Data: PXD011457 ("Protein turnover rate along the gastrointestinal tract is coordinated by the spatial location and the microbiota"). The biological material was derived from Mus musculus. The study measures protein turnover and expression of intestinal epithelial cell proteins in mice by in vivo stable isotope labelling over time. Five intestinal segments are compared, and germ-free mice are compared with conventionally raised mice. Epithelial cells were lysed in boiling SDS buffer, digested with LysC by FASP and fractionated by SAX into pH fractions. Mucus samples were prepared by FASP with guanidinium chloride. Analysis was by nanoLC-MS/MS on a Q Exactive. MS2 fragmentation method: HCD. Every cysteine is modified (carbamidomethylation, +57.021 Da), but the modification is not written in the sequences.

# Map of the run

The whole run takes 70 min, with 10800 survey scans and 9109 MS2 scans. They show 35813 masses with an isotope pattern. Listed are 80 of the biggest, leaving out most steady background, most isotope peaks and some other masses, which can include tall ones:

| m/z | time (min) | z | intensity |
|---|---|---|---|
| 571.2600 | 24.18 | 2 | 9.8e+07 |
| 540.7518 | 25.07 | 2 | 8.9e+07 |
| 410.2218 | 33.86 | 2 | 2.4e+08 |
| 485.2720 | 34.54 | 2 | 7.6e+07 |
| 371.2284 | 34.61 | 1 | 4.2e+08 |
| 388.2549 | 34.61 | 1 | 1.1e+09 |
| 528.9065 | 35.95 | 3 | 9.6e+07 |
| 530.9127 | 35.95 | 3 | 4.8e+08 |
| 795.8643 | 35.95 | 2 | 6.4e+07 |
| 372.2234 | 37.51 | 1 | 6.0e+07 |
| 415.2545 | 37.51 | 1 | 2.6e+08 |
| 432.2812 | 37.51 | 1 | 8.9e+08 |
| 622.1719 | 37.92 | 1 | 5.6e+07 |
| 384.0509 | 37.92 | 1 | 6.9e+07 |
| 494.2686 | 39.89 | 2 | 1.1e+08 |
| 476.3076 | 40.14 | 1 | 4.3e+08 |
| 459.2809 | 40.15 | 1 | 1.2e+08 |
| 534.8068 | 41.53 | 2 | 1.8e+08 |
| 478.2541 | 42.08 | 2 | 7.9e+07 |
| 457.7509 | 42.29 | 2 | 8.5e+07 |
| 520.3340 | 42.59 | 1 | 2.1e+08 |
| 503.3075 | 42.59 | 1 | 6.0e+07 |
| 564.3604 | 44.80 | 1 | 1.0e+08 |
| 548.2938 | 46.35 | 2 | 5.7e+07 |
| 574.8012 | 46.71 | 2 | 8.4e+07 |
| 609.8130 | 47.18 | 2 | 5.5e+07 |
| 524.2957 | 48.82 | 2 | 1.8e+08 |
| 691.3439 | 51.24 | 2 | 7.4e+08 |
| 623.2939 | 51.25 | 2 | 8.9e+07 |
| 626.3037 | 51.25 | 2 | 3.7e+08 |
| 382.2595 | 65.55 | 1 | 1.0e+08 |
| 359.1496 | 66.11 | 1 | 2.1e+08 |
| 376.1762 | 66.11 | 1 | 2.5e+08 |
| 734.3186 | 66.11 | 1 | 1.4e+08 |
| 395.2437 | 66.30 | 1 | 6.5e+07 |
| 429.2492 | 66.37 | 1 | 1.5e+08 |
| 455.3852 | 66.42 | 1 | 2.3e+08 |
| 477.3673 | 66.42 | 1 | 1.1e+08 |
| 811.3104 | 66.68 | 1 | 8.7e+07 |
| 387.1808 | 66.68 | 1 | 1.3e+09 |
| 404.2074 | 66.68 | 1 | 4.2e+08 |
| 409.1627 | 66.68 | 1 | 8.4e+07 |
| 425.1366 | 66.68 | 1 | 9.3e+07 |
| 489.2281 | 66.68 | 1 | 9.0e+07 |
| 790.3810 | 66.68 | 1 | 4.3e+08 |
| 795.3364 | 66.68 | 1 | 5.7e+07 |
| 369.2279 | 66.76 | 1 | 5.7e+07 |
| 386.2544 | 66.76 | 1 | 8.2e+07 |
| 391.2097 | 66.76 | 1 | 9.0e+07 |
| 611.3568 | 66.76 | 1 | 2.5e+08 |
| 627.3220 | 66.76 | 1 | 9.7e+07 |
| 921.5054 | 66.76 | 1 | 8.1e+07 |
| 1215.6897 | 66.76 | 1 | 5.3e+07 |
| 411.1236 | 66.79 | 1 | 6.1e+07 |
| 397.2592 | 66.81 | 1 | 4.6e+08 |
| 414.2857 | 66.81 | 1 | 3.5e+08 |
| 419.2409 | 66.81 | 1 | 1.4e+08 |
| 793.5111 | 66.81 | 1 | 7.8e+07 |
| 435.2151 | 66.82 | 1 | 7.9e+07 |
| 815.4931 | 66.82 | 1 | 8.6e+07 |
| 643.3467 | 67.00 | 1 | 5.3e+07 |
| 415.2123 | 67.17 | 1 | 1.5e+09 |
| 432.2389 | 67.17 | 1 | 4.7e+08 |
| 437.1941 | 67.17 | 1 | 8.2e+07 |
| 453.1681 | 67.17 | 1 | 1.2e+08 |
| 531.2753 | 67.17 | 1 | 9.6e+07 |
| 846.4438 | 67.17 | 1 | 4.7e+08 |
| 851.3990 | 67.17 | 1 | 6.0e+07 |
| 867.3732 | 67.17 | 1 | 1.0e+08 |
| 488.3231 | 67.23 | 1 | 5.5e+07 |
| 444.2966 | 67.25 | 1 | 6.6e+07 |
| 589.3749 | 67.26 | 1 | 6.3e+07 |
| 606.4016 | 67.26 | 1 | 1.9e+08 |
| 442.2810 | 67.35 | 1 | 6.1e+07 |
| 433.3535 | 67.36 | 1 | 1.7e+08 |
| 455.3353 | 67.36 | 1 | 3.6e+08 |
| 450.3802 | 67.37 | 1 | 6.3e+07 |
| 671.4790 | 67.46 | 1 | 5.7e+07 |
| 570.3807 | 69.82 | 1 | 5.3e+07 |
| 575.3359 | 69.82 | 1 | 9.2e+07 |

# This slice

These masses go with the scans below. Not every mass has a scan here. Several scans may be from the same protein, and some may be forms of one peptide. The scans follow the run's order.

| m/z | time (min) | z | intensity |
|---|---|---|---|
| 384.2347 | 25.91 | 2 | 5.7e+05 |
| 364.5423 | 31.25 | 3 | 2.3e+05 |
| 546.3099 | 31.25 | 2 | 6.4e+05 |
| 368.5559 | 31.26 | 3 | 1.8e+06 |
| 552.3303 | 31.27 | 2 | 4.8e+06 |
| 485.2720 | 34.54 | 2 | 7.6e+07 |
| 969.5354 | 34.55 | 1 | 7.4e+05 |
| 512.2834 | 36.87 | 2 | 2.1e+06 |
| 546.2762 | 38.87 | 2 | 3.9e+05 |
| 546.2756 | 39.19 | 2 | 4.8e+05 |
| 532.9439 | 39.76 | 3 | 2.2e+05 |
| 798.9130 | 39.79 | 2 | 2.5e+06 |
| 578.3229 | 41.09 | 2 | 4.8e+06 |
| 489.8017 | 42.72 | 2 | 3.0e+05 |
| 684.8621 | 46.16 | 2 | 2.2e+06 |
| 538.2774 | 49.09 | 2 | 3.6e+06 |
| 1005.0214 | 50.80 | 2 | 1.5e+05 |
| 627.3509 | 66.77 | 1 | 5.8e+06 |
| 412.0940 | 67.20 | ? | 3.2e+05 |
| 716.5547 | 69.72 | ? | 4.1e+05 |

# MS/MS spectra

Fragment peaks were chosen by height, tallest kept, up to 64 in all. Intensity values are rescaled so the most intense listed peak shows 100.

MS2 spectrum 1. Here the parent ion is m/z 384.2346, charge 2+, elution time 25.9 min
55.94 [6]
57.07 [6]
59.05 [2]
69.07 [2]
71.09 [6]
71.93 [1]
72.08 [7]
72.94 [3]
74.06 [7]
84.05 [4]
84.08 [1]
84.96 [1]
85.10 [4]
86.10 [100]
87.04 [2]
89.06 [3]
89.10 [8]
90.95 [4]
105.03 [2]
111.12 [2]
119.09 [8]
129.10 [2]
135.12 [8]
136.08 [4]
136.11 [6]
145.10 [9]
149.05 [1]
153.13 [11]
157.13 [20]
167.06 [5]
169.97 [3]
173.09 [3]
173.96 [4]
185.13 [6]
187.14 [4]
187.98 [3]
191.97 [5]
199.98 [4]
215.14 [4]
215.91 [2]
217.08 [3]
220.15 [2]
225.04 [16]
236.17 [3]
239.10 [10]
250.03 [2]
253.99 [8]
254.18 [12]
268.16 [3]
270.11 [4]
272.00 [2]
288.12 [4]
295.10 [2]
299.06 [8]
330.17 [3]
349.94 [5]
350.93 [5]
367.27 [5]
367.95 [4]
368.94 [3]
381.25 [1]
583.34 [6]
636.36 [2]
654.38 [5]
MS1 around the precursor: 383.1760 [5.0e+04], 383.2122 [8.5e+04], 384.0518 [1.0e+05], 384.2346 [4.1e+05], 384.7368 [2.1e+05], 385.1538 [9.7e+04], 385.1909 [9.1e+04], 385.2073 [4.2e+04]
Possible peptides:
1. LATDLTK[Label:13C(6)], probability 99%
Annotation: 74.06 -> imm. T, 86.10 -> imm. L/I, 135.12 -> y1-H2O, 136.11 -> y1-NH3, 145.10 -> internal AT-CO, 153.13 -> y1, 157.13 -> a2, 173.09 -> internal AT, 185.13 -> b2, 187.14 -> internal LT-CO, 215.14 -> internal LT, 217.08 -> internal TD, 236.17 -> y2-H2O, 254.18 -> y2, 270.11 -> internal ATD-H2O, 288.12 -> internal ATD, 330.17 -> internal TDL, 367.27 -> y3, 583.34 -> y5, 636.36 -> y6-H2O, 654.38 -> y6

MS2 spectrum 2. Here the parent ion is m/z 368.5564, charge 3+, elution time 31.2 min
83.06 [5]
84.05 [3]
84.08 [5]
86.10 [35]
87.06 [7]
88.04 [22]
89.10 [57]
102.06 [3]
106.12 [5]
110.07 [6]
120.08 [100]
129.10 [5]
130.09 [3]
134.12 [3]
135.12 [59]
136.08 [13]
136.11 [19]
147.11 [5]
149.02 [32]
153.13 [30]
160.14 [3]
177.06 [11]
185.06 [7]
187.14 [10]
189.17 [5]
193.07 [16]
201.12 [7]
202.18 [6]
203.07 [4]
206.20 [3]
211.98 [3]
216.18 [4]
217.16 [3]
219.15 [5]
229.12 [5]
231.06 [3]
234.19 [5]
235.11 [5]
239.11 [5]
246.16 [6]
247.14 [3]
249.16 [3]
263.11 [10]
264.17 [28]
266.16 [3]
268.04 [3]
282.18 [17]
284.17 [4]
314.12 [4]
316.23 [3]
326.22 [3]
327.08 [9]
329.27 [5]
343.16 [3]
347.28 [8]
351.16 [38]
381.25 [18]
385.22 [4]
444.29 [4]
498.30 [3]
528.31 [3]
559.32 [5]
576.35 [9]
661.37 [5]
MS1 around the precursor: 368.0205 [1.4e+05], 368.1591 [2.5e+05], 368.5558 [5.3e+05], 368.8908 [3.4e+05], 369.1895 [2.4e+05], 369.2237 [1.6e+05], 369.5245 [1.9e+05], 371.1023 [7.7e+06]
Possible peptides:
1. K[Label:13C(6)]VINDFVEK[Label:13C(6)], probability 99%
Annotation: 84.05 -> imm. E-H2O, 86.10 -> imm. L/I, 87.06 -> imm. N, 88.04 -> imm. D, 102.06 -> imm. E, 120.08 -> imm. F, 135.12 -> y1-H2O, 136.11 -> y1-NH3, 153.13 -> y1, 201.12 -> internal VE-CO, 206.20 -> a2, 216.18 -> b2-H2O, 217.16 -> b2-NH3, 219.15 -> internal FV-CO, 229.12 -> internal VE, 234.19 -> b2, 247.14 -> internal FV, 264.17 -> y2-H2O, 282.18 -> y2, 329.27 -> b3-H2O, 343.16 -> internal IND, 347.28 -> b3, 381.25 -> y3, 444.29 -> b4-NH3, 528.31 -> y4, 559.32 -> b5-NH3, 576.35 -> b5

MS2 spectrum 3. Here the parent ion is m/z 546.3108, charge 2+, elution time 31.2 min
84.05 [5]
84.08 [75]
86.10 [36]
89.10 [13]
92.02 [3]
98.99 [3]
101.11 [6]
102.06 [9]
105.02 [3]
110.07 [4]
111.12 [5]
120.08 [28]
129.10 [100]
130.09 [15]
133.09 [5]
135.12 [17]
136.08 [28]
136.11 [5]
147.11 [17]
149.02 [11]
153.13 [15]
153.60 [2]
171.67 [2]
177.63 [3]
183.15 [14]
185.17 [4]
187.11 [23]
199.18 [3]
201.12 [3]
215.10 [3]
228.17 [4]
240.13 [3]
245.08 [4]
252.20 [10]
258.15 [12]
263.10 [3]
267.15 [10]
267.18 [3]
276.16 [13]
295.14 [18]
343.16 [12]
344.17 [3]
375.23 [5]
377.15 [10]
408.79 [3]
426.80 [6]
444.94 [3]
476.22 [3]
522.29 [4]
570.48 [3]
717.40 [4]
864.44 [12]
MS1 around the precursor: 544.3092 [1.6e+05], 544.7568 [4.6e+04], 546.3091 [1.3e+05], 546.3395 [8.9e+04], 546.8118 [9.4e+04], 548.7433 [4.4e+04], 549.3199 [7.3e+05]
Possible peptides:
1. KVINDFVEK, probability 98%
Annotation: 84.05 -> imm. E-H2O, 84.08 -> imm. K-NH3, 86.10 -> imm. L/I, 101.11 -> a1, 102.06 -> imm. E, 120.08 -> imm. F, 129.10 -> y1-H2O, 130.09 -> y1-NH3, 147.11 -> y1, 228.17 -> b2, 258.15 -> y2-H2O, 276.16 -> y2, 343.16 -> internal IND, 375.23 -> y3, 377.15 -> internal NDF, 476.22 -> internal NDFV, 522.29 -> y4, 717.40 -> b6, 864.44 -> y7

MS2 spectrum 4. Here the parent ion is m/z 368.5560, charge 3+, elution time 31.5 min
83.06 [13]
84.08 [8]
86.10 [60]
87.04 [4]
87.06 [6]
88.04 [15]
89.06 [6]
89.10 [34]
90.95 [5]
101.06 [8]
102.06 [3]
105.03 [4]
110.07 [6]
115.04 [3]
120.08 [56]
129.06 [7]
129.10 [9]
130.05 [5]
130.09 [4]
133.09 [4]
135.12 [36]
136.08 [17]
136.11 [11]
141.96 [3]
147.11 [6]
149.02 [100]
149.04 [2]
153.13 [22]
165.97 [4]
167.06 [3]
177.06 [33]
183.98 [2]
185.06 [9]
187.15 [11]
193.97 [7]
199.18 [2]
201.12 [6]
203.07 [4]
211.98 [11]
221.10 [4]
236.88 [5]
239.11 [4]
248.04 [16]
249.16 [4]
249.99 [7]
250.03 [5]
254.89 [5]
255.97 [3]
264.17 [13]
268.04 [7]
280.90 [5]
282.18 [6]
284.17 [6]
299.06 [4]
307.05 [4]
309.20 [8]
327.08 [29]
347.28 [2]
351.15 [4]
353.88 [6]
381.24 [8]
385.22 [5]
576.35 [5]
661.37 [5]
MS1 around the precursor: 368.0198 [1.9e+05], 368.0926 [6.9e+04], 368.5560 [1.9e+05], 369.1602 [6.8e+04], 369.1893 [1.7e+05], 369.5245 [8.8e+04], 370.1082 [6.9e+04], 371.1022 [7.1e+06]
Same precursor as scan 2 and at about the same time. Recurring here: scan 2's b3, b5, y1, y2 and y3.
Possible peptides:
1. K[Label:13C(6)]VINDFVEK[Label:13C(6)], probability 65%
Annotation: 86.10 -> imm. L/I, 87.06 -> imm. N, 88.04 -> imm. D, 102.06 -> imm. E, 120.08 -> imm. F, 135.12 -> y1-H2O, 136.11 -> y1-NH3, 153.13 -> y1, 264.17 -> y2-H2O, 282.18 -> y2, 347.28 -> b3, 381.24 -> y3, 576.35 -> b5

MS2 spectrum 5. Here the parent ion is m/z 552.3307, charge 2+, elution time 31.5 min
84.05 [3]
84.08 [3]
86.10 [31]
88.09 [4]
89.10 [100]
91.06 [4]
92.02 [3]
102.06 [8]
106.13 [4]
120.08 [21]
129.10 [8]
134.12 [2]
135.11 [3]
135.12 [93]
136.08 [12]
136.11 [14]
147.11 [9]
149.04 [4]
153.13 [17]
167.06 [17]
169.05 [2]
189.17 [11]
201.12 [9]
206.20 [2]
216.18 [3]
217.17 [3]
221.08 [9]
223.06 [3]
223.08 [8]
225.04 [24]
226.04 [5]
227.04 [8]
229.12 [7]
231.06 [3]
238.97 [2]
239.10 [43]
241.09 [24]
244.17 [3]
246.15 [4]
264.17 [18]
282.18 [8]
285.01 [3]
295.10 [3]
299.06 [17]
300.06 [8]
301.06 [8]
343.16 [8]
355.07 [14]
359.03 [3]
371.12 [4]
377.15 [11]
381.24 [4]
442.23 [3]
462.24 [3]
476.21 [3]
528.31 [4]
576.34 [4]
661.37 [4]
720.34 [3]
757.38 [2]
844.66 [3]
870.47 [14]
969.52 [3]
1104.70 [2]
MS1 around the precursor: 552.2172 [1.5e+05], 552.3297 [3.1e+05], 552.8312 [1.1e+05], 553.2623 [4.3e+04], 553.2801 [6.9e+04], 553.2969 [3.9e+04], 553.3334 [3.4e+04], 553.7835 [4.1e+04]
Same neutral mass as scan 2, at another charge and at about the same time. Recurring here: scan 2's b5, y1, y2, y3 and y4.
Possible peptides:
1. K[Label:13C(6)]VINDFVEK[Label:13C(6)], probability 99%
Annotation: 84.05 -> imm. E-H2O, 86.10 -> imm. L/I, 102.06 -> imm. E, 120.08 -> imm. F, 135.12 -> y1-H2O, 136.11 -> y1-NH3, 153.13 -> y1, 206.20 -> a2, 216.18 -> b2-H2O, 217.17 -> b2-NH3, 264.17 -> y2-H2O, 282.18 -> y2, 343.16 -> internal IND, 377.15 -> internal NDF, 381.24 -> y3, 442.23 -> internal VIND, 476.21 -> internal NDFV, 528.31 -> y4, 576.34 -> b5, 757.38 -> y6, 870.47 -> y7

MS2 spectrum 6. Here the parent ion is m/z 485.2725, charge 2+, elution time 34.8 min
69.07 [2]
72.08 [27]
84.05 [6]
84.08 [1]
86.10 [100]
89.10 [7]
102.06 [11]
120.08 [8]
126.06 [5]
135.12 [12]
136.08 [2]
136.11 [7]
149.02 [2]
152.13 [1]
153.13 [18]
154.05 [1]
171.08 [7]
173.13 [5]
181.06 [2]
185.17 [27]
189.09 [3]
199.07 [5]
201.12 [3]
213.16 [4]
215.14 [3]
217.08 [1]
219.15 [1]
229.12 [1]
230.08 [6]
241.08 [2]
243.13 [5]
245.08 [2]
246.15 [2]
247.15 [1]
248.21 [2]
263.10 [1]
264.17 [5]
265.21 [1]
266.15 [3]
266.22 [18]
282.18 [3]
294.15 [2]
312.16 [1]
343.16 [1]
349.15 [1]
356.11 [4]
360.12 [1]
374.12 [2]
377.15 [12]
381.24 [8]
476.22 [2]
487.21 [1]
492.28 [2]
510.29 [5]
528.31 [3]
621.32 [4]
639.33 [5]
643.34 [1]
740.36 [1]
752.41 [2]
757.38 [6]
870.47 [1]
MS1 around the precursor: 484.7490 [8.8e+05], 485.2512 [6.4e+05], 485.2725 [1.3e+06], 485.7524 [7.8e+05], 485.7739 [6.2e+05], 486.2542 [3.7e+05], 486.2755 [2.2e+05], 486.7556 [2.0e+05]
Compared with scan 5, the neutral mass is about 134.12 Da lighter. Shared peaks include that scan's y1, y2, y3, y4, y6 and y7.
Possible peptides:
1. VINDFVEK[Label:13C(6)], probability 99%
Annotation: 72.08 -> imm. V, 84.05 -> imm. E-H2O, 86.10 -> imm. L/I, 102.06 -> imm. E, 120.08 -> imm. F, 135.12 -> y1-H2O, 136.11 -> y1-NH3, 153.13 -> y1, 185.17 -> a2, 201.12 -> internal VE-CO, 213.16 -> b2, 219.15 -> internal FV-CO, 229.12 -> internal VE, 230.08 -> internal ND, 247.15 -> internal FV, 263.10 -> internal DF, 264.17 -> y2-H2O, 282.18 -> y2, 343.16 -> internal IND, 377.15 -> internal NDF, 381.24 -> y3, 476.22 -> internal NDFV, 528.31 -> y4, 643.34 -> y5, 740.36 -> y6-NH3, 757.38 -> y6, 870.47 -> y7

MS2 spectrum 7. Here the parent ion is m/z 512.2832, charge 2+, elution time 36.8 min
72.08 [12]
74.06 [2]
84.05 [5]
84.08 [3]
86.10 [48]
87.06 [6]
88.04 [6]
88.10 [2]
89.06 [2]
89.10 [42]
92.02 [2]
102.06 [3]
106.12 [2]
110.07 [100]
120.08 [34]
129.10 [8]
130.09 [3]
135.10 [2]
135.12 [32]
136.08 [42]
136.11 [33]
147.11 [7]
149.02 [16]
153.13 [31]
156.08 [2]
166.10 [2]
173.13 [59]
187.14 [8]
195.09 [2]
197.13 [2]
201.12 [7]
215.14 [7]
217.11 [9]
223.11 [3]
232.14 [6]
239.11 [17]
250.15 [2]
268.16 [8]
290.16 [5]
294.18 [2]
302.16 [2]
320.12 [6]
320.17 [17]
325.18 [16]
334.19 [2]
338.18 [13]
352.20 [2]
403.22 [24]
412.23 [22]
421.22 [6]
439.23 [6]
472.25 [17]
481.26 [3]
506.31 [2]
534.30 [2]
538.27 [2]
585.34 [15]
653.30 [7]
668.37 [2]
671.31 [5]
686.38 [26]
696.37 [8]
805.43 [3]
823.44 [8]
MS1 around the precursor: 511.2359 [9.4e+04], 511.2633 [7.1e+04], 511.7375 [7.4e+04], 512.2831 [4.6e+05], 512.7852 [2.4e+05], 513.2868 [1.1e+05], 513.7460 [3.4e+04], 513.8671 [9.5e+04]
Possible peptides:
1. SLHTLFGDK[Label:13C(6)], probability 99%
Annotation: 74.06 -> imm. T, 86.10 -> imm. L/I, 88.04 -> imm. D, 110.07 -> imm. H, 120.08 -> imm. F, 135.12 -> y1-H2O, 136.11 -> y1-NH3, 153.13 -> y1, 173.13 -> a2, 187.14 -> internal TL-CO, 197.13 -> internal TL-H2O, 201.12 -> b2, 215.14 -> internal TL, 239.11 -> internal HT, 250.15 -> y2-H2O, 268.16 -> y2, 320.12 -> internal FGD, 320.17 -> b3-H2O, 325.18 -> y3, 334.19 -> internal LHT-H2O, 338.18 -> b3, 352.20 -> internal LHT, 403.22 -> y7-H2O++, 412.23 -> y7++, 421.22 -> b4-H2O, 439.23 -> b4, 472.25 -> y4, 534.30 -> b5-H2O, 585.34 -> y5, 668.37 -> y6-H2O, 686.38 -> y6, 805.43 -> y7-H2O, 823.44 -> y7

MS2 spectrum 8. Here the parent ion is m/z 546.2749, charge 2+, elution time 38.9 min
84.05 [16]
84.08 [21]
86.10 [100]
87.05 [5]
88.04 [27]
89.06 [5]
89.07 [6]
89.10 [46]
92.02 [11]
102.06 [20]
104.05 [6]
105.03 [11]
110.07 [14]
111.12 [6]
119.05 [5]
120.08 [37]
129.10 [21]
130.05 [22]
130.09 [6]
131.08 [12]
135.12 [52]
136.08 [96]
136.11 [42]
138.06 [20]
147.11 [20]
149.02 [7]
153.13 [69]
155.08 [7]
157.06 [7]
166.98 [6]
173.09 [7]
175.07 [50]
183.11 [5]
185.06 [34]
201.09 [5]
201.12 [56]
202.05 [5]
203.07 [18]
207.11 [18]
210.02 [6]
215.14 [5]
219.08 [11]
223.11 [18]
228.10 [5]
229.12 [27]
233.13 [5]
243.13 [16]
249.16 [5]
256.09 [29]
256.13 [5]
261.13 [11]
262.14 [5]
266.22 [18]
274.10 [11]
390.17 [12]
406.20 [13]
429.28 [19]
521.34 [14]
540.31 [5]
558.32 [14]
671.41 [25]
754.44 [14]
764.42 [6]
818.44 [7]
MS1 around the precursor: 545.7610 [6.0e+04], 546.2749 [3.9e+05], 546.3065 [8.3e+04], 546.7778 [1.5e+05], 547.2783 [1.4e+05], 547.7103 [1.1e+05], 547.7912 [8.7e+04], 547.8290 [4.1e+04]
Possible peptides:
1. DSAM[Oxidation]LEYLK[Label:13C(6)], probability 99%
Annotation: 84.05 -> imm. E-H2O, 86.10 -> imm. L/I, 88.04 -> a1, 102.06 -> imm. E, 104.05 -> imm. M, 135.12 -> y1-H2O, 136.08 -> imm. Y, 136.11 -> y1-NH3, 153.13 -> y1, 175.07 -> a2, 185.06 -> b2-H2O, 203.07 -> b2, 215.14 -> internal LE-CO, 219.08 -> internal AM[Oxidation], 233.13 -> internal M[Oxidation]L-CO, 243.13 -> internal LE, 256.09 -> b3-H2O, 261.13 -> internal M[Oxidation]L, 266.22 -> y2, 274.10 -> b3, 390.17 -> internal M[Oxidation]LE, 406.20 -> internal LEY, 429.28 -> y3, 540.31 -> y4-H2O, 558.32 -> y4, 671.41 -> y5, 754.44 -> y6-CH4SO, 818.44 -> y6

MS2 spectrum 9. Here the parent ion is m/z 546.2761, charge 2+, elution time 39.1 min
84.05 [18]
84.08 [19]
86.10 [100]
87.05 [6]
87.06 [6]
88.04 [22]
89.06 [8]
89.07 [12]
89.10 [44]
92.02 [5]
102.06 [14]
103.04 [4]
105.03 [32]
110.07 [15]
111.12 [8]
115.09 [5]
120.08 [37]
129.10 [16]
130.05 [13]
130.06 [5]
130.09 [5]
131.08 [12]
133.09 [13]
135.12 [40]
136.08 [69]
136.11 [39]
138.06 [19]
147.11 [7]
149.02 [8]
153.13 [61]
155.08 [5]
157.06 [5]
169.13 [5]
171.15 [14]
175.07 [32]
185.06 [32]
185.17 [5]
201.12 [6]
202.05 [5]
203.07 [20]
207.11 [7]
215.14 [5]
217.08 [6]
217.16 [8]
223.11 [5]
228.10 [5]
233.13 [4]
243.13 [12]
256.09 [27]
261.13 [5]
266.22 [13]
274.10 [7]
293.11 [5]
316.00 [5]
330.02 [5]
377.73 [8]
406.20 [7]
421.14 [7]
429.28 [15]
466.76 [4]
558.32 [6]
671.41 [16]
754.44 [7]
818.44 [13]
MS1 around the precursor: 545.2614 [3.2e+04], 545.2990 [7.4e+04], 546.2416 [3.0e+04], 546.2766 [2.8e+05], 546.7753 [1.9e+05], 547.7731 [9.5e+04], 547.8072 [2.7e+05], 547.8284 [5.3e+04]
Same precursor as scan 8 and at about the same time. The peaks in common include that scan's b2, b3, y1, y2, y3, y4, y5 and y6.
Possible peptides:
1. DSAM[Oxidation]LEYLK[Label:13C(6)], probability 99%
Annotation: 84.05 -> imm. E-H2O, 86.10 -> imm. L/I, 88.04 -> a1, 102.06 -> imm. E, 135.12 -> y1-H2O, 136.08 -> imm. Y, 136.11 -> y1-NH3, 153.13 -> y1, 175.07 -> a2, 185.06 -> b2-H2O, 203.07 -> b2, 215.14 -> internal LE-CO, 233.13 -> internal M[Oxidation]L-CO, 243.13 -> internal LE, 256.09 -> b3-H2O, 261.13 -> internal M[Oxidation]L, 266.22 -> y2, 274.10 -> b3, 293.11 -> internal EY, 406.20 -> internal LEY, 421.14 -> b4, 429.28 -> y3, 558.32 -> y4, 671.41 -> y5, 754.44 -> y6-CH4SO, 818.44 -> y6

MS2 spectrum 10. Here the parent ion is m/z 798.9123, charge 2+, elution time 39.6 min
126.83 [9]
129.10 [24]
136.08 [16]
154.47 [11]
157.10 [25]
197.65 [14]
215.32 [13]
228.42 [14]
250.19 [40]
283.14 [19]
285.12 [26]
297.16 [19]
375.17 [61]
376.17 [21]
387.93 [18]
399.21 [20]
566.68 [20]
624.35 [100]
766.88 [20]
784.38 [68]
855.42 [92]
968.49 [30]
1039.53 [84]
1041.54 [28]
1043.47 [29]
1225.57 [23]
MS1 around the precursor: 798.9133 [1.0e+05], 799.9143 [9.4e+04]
Possible peptides:
1. GVTGGSVAIACPYNPK[Label:13C(6)], probability 90%
Annotation: 129.10 -> a2, 136.08 -> imm. Y, 157.10 -> b2, 250.19 -> y2, 297.16 -> b4-H2O, 375.17 -> internal PYN, 624.35 -> y5, 784.38 -> y6, 855.42 -> y7, 968.49 -> y8, 1039.53 -> y9

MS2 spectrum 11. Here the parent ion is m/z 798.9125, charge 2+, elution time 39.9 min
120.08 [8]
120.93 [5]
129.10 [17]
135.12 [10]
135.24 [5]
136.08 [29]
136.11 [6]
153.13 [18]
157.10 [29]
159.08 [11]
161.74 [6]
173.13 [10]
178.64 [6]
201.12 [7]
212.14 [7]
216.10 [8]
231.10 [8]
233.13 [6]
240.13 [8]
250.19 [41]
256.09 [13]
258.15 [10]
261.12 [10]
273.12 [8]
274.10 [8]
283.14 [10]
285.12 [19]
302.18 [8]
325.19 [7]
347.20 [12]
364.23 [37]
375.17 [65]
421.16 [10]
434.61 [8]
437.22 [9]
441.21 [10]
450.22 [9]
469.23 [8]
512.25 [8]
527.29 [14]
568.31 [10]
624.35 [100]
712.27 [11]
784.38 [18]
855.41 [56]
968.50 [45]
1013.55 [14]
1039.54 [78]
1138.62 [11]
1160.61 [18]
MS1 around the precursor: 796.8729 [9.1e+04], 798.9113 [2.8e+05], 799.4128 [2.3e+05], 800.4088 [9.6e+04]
The same precursor as scan 10 and at about the same time. Recurring here: that scan's b2, y2, y5, y6, y7, y8 and y9.
Possible peptides:
1. GVTGGSVAIACPYNPK[Label:13C(6)], probability 99%
Annotation: 129.10 -> a2, 135.12 -> y1-H2O, 136.08 -> imm. Y, 136.11 -> y1-NH3, 153.13 -> y1, 157.10 -> b2, 159.08 -> internal TG, 173.13 -> internal VT-CO, 201.12 -> internal VT, 216.10 -> internal TGG, 233.13 -> internal PY-CO, 240.13 -> b3-H2O, 250.19 -> y2, 258.15 -> b3, 261.12 -> internal PY, 347.20 -> y3-NH3, 364.23 -> y3, 375.17 -> internal PYN, 441.21 -> b6-H2O, 527.29 -> y4, 624.35 -> y5, 784.38 -> y6, 855.41 -> y7, 968.50 -> y8, 1039.54 -> y9, 1138.62 -> y10

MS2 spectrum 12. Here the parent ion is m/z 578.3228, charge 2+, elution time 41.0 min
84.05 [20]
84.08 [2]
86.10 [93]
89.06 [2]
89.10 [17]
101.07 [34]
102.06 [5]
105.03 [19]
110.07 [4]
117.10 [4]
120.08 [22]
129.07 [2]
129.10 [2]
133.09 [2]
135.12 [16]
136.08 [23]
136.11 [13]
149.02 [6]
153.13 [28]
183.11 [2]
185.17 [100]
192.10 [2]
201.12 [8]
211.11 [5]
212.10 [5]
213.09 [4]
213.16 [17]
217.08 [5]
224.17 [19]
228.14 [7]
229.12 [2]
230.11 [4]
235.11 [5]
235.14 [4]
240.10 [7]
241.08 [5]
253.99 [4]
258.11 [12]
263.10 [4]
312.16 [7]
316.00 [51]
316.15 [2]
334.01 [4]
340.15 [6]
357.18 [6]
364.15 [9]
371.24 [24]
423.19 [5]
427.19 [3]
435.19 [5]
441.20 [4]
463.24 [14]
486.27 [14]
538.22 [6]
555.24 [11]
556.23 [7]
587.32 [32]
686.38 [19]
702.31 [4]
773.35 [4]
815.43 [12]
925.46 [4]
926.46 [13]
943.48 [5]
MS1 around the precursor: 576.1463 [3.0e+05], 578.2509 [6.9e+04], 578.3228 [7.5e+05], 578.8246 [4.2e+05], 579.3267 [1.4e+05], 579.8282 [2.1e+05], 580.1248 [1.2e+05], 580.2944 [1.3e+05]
Possible peptides:
1. LVQEVTDFAK[Label:13C(6)], probability 99%
Annotation: 84.05 -> imm. E-H2O, 86.10 -> imm. L/I, 101.07 -> imm. Q, 102.06 -> imm. E, 120.08 -> imm. F, 135.12 -> y1-H2O, 136.11 -> y1-NH3, 153.13 -> y1, 183.11 -> internal VT-H2O, 185.17 -> a2, 201.12 -> internal VT, 211.11 -> internal EV-H2O, 213.16 -> b2, 217.08 -> internal TD, 224.17 -> y2, 228.14 -> internal VQ, 229.12 -> internal EV, 230.11 -> internal QE-CO, 235.11 -> internal DF-CO, 240.10 -> internal QE-H2O, 258.11 -> internal QE, 263.10 -> internal DF, 316.15 -> internal VTD, 357.18 -> internal VQE, 364.15 -> internal TDF, 371.24 -> y3, 435.19 -> internal TDFA, 463.24 -> y8-H2O++, 486.27 -> y4, 587.32 -> y5, 686.38 -> y6, 815.43 -> y7, 926.46 -> y8-NH3, 943.48 -> y8

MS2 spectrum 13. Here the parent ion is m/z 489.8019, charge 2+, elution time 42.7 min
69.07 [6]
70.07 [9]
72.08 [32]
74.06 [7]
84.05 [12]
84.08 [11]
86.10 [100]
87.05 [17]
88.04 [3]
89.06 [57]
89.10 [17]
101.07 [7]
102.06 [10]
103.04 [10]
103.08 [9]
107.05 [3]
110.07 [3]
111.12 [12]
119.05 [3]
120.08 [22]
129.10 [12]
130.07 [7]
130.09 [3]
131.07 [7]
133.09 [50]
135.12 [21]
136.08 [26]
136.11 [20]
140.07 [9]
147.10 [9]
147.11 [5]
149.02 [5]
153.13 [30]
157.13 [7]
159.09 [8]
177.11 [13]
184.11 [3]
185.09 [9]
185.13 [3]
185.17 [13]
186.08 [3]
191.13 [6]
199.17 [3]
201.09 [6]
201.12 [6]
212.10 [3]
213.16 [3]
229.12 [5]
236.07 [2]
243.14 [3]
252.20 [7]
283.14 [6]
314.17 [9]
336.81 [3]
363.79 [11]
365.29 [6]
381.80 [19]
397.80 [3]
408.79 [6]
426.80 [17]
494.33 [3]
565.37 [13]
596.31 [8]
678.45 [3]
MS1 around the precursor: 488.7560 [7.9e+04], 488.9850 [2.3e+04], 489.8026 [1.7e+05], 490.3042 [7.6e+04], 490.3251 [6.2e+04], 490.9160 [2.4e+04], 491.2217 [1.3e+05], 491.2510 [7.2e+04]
Possible peptides:
1. QTALAELVK[Label:13C(6)], probability 99%
Annotation: 72.08 -> imm. V, 74.06 -> imm. T, 84.05 -> imm. E-H2O, 86.10 -> imm. L/I, 101.07 -> a1, 102.06 -> imm. E, 135.12 -> y1-H2O, 136.11 -> y1-NH3, 153.13 -> y1, 212.10 -> b2-H2O, 252.20 -> y2, 283.14 -> b3-H2O, 314.17 -> internal LAE, 365.29 -> y3, 494.33 -> y4, 565.37 -> y5, 596.31 -> b6-H2O, 678.45 -> y6

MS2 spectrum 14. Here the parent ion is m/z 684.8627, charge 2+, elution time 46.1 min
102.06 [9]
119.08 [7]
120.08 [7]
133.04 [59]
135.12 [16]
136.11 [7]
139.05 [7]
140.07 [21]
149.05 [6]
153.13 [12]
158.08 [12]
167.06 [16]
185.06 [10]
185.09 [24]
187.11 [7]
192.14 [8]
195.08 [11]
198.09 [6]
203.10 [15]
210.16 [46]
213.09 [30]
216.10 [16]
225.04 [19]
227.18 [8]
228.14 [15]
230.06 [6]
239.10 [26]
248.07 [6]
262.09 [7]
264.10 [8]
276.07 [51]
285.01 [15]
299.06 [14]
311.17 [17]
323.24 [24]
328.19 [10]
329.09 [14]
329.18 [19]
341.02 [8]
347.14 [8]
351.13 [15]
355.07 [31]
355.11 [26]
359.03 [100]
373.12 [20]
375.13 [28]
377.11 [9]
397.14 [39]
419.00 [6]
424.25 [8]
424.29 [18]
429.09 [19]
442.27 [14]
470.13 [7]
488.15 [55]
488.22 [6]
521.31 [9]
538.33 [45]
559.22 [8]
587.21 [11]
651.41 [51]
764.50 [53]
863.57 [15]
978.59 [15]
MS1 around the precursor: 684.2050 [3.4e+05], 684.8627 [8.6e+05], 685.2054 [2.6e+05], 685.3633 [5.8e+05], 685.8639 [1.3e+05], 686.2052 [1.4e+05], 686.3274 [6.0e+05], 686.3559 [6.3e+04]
Possible peptides:
1. ETCDVIINTLGK[Label:13C(6)], probability 99%
Annotation: 102.06 -> a1, 133.04 -> imm. C(cam), 135.12 -> y1-H2O, 136.11 -> y1-NH3, 153.13 -> y1, 192.14 -> y2-H2O, 203.10 -> a2, 210.16 -> y2, 213.09 -> b2-H2O, 311.17 -> internal INT-H2O, 323.24 -> y3, 328.19 -> internal DVI, 329.18 -> internal INT, 373.12 -> b3-H2O, 375.13 -> internal CDV, 377.11 -> internal TCD, 424.29 -> y4, 442.27 -> internal IINT, 488.15 -> b4-H2O, 488.22 -> internal CDVI, 538.33 -> y5, 587.21 -> b5-H2O, 651.41 -> y6, 764.50 -> y7, 863.57 -> y8, 978.59 -> y9

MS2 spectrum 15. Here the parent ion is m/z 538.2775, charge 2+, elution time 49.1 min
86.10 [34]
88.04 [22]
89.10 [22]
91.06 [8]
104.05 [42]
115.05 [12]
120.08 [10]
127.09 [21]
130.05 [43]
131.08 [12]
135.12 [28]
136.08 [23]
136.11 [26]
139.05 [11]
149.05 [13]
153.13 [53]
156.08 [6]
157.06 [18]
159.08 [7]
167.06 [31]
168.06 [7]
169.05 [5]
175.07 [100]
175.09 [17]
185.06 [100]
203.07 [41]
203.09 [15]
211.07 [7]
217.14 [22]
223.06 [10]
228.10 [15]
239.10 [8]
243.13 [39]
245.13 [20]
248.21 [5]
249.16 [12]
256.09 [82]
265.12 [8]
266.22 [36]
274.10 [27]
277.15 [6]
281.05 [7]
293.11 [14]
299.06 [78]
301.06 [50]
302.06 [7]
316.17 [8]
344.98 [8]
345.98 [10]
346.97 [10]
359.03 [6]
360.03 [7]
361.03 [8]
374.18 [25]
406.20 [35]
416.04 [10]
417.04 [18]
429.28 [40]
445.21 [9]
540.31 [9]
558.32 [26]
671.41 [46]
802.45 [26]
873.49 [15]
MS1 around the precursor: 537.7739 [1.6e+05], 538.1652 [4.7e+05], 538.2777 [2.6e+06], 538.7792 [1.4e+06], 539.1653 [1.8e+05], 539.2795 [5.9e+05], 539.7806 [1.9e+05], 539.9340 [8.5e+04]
Compared with scan 8, the neutral mass is about 15.99 Da lighter. The peaks in common include scan 8's b2, b3, y1, y2, y3, y4 and y5. Moved by the same mass: that scan's y6 to 802.45.
Possible peptides:
1. DSAMLEYLK[Label:13C(6)], probability 99%
Annotation: 86.10 -> imm. L/I, 88.04 -> a1, 104.05 -> imm. M, 131.08 -> internal SA-CO, 135.12 -> y1-H2O, 136.08 -> imm. Y, 136.11 -> y1-NH3, 153.13 -> y1, 159.08 -> internal SA, 175.07 -> a2, 175.09 -> internal AM-CO, 185.06 -> b2-H2O, 203.07 -> b2, 203.09 -> internal AM, 217.14 -> internal ML-CO, 243.13 -> internal LE, 245.13 -> internal ML, 248.21 -> y2-H2O, 249.16 -> internal YL-CO, 256.09 -> b3-H2O, 265.12 -> internal EY-CO, 266.22 -> y2, 274.10 -> b3, 277.15 -> internal YL, 293.11 -> internal EY, 316.17 -> internal AML, 374.18 -> internal MLE, 406.20 -> internal LEY, 429.28 -> y3, 445.21 -> internal AMLE, 540.31 -> y4-H2O, 558.32 -> y4, 671.41 -> y5, 802.45 -> y6, 873.49 -> y7

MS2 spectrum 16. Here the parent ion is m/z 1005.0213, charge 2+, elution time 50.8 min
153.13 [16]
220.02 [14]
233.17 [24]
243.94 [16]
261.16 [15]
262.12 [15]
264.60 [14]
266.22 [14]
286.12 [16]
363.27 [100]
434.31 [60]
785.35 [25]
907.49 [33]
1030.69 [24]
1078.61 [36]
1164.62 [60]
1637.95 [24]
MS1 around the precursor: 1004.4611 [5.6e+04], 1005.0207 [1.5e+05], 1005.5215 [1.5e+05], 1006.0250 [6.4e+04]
Possible peptides:
1. IFNNGADLSGITEENAPLK[Label:13C(6)], probability 90%
Annotation: 153.13 -> y1, 233.17 -> a2, 261.16 -> b2, 262.12 -> internal FN, 266.22 -> y2, 286.12 -> internal NNG, 363.27 -> y3, 434.31 -> y4, 907.49 -> y8, 1164.62 -> y11

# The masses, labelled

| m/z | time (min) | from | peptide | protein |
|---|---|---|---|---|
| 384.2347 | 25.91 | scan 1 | LATDLTK[Label:13C(6)] | Alb |
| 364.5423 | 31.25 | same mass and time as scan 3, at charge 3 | KVINDFVEK | Serpina1a (or a close relative) |
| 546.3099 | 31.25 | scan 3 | KVINDFVEK | Serpina1a (or a close relative) |
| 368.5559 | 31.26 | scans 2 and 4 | K[Label:13C(6)]VINDFVEK[Label:13C(6)] | Serpina1a (or a close relative) |
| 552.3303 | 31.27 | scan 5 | K[Label:13C(6)]VINDFVEK[Label:13C(6)] | Serpina1a (or a close relative) |
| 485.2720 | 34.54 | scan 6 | VINDFVEK[Label:13C(6)] | Serpina1a (or a close relative) |
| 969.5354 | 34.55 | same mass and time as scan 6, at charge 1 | VINDFVEK[Label:13C(6)] | Serpina1a (or a close relative) |
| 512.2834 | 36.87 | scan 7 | SLHTLFGDK[Label:13C(6)] | Alb |
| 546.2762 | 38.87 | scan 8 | DSAM[Oxidation]LEYLK[Label:13C(6)] | Ezr |
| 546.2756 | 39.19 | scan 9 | DSAM[Oxidation]LEYLK[Label:13C(6)] | Ezr |
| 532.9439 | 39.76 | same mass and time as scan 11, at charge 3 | GVTGGSVAIACPYNPK[Label:13C(6)] | Pigr |
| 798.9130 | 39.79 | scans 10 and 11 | GVTGGSVAIACPYNPK[Label:13C(6)] | Pigr |
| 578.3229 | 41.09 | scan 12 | LVQEVTDFAK[Label:13C(6)] | Alb |
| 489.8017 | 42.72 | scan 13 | QTALAELVK[Label:13C(6)] | Alb |
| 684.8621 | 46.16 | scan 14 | ETCDVIINTLGK[Label:13C(6)] | Pigr |
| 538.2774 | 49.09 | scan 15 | DSAMLEYLK[Label:13C(6)] | Ezr |
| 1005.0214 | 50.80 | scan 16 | IFNNGADLSGITEENAPLK[Label:13C(6)] | Serpina1a (or a close relative) |
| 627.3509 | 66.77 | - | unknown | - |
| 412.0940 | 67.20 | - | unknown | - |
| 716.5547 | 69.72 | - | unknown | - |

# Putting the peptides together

- Scans 1, 7, 12 and 13: 4 peptides of Albumin (Alb, P07724). These scans cover residues 66-75, 89-97, 258-264 and 550-558 of its 608 residues.
- Scans 2, 3, 5, 6 and 16: 3 peptides of Alpha-1-antitrypsin 1-1 (Serpina1a, P07758). These scans cover residues 173-181 and 329-347 of its 413 residues. Each could also come from a close relative. Scan 4 may belong here too.
- Scans 10, 11 and 14: 2 peptides of Polymeric immunoglobulin receptor (Pigr, O70570). These scans cover residues 276-287 and 360-375 of its 771 residues.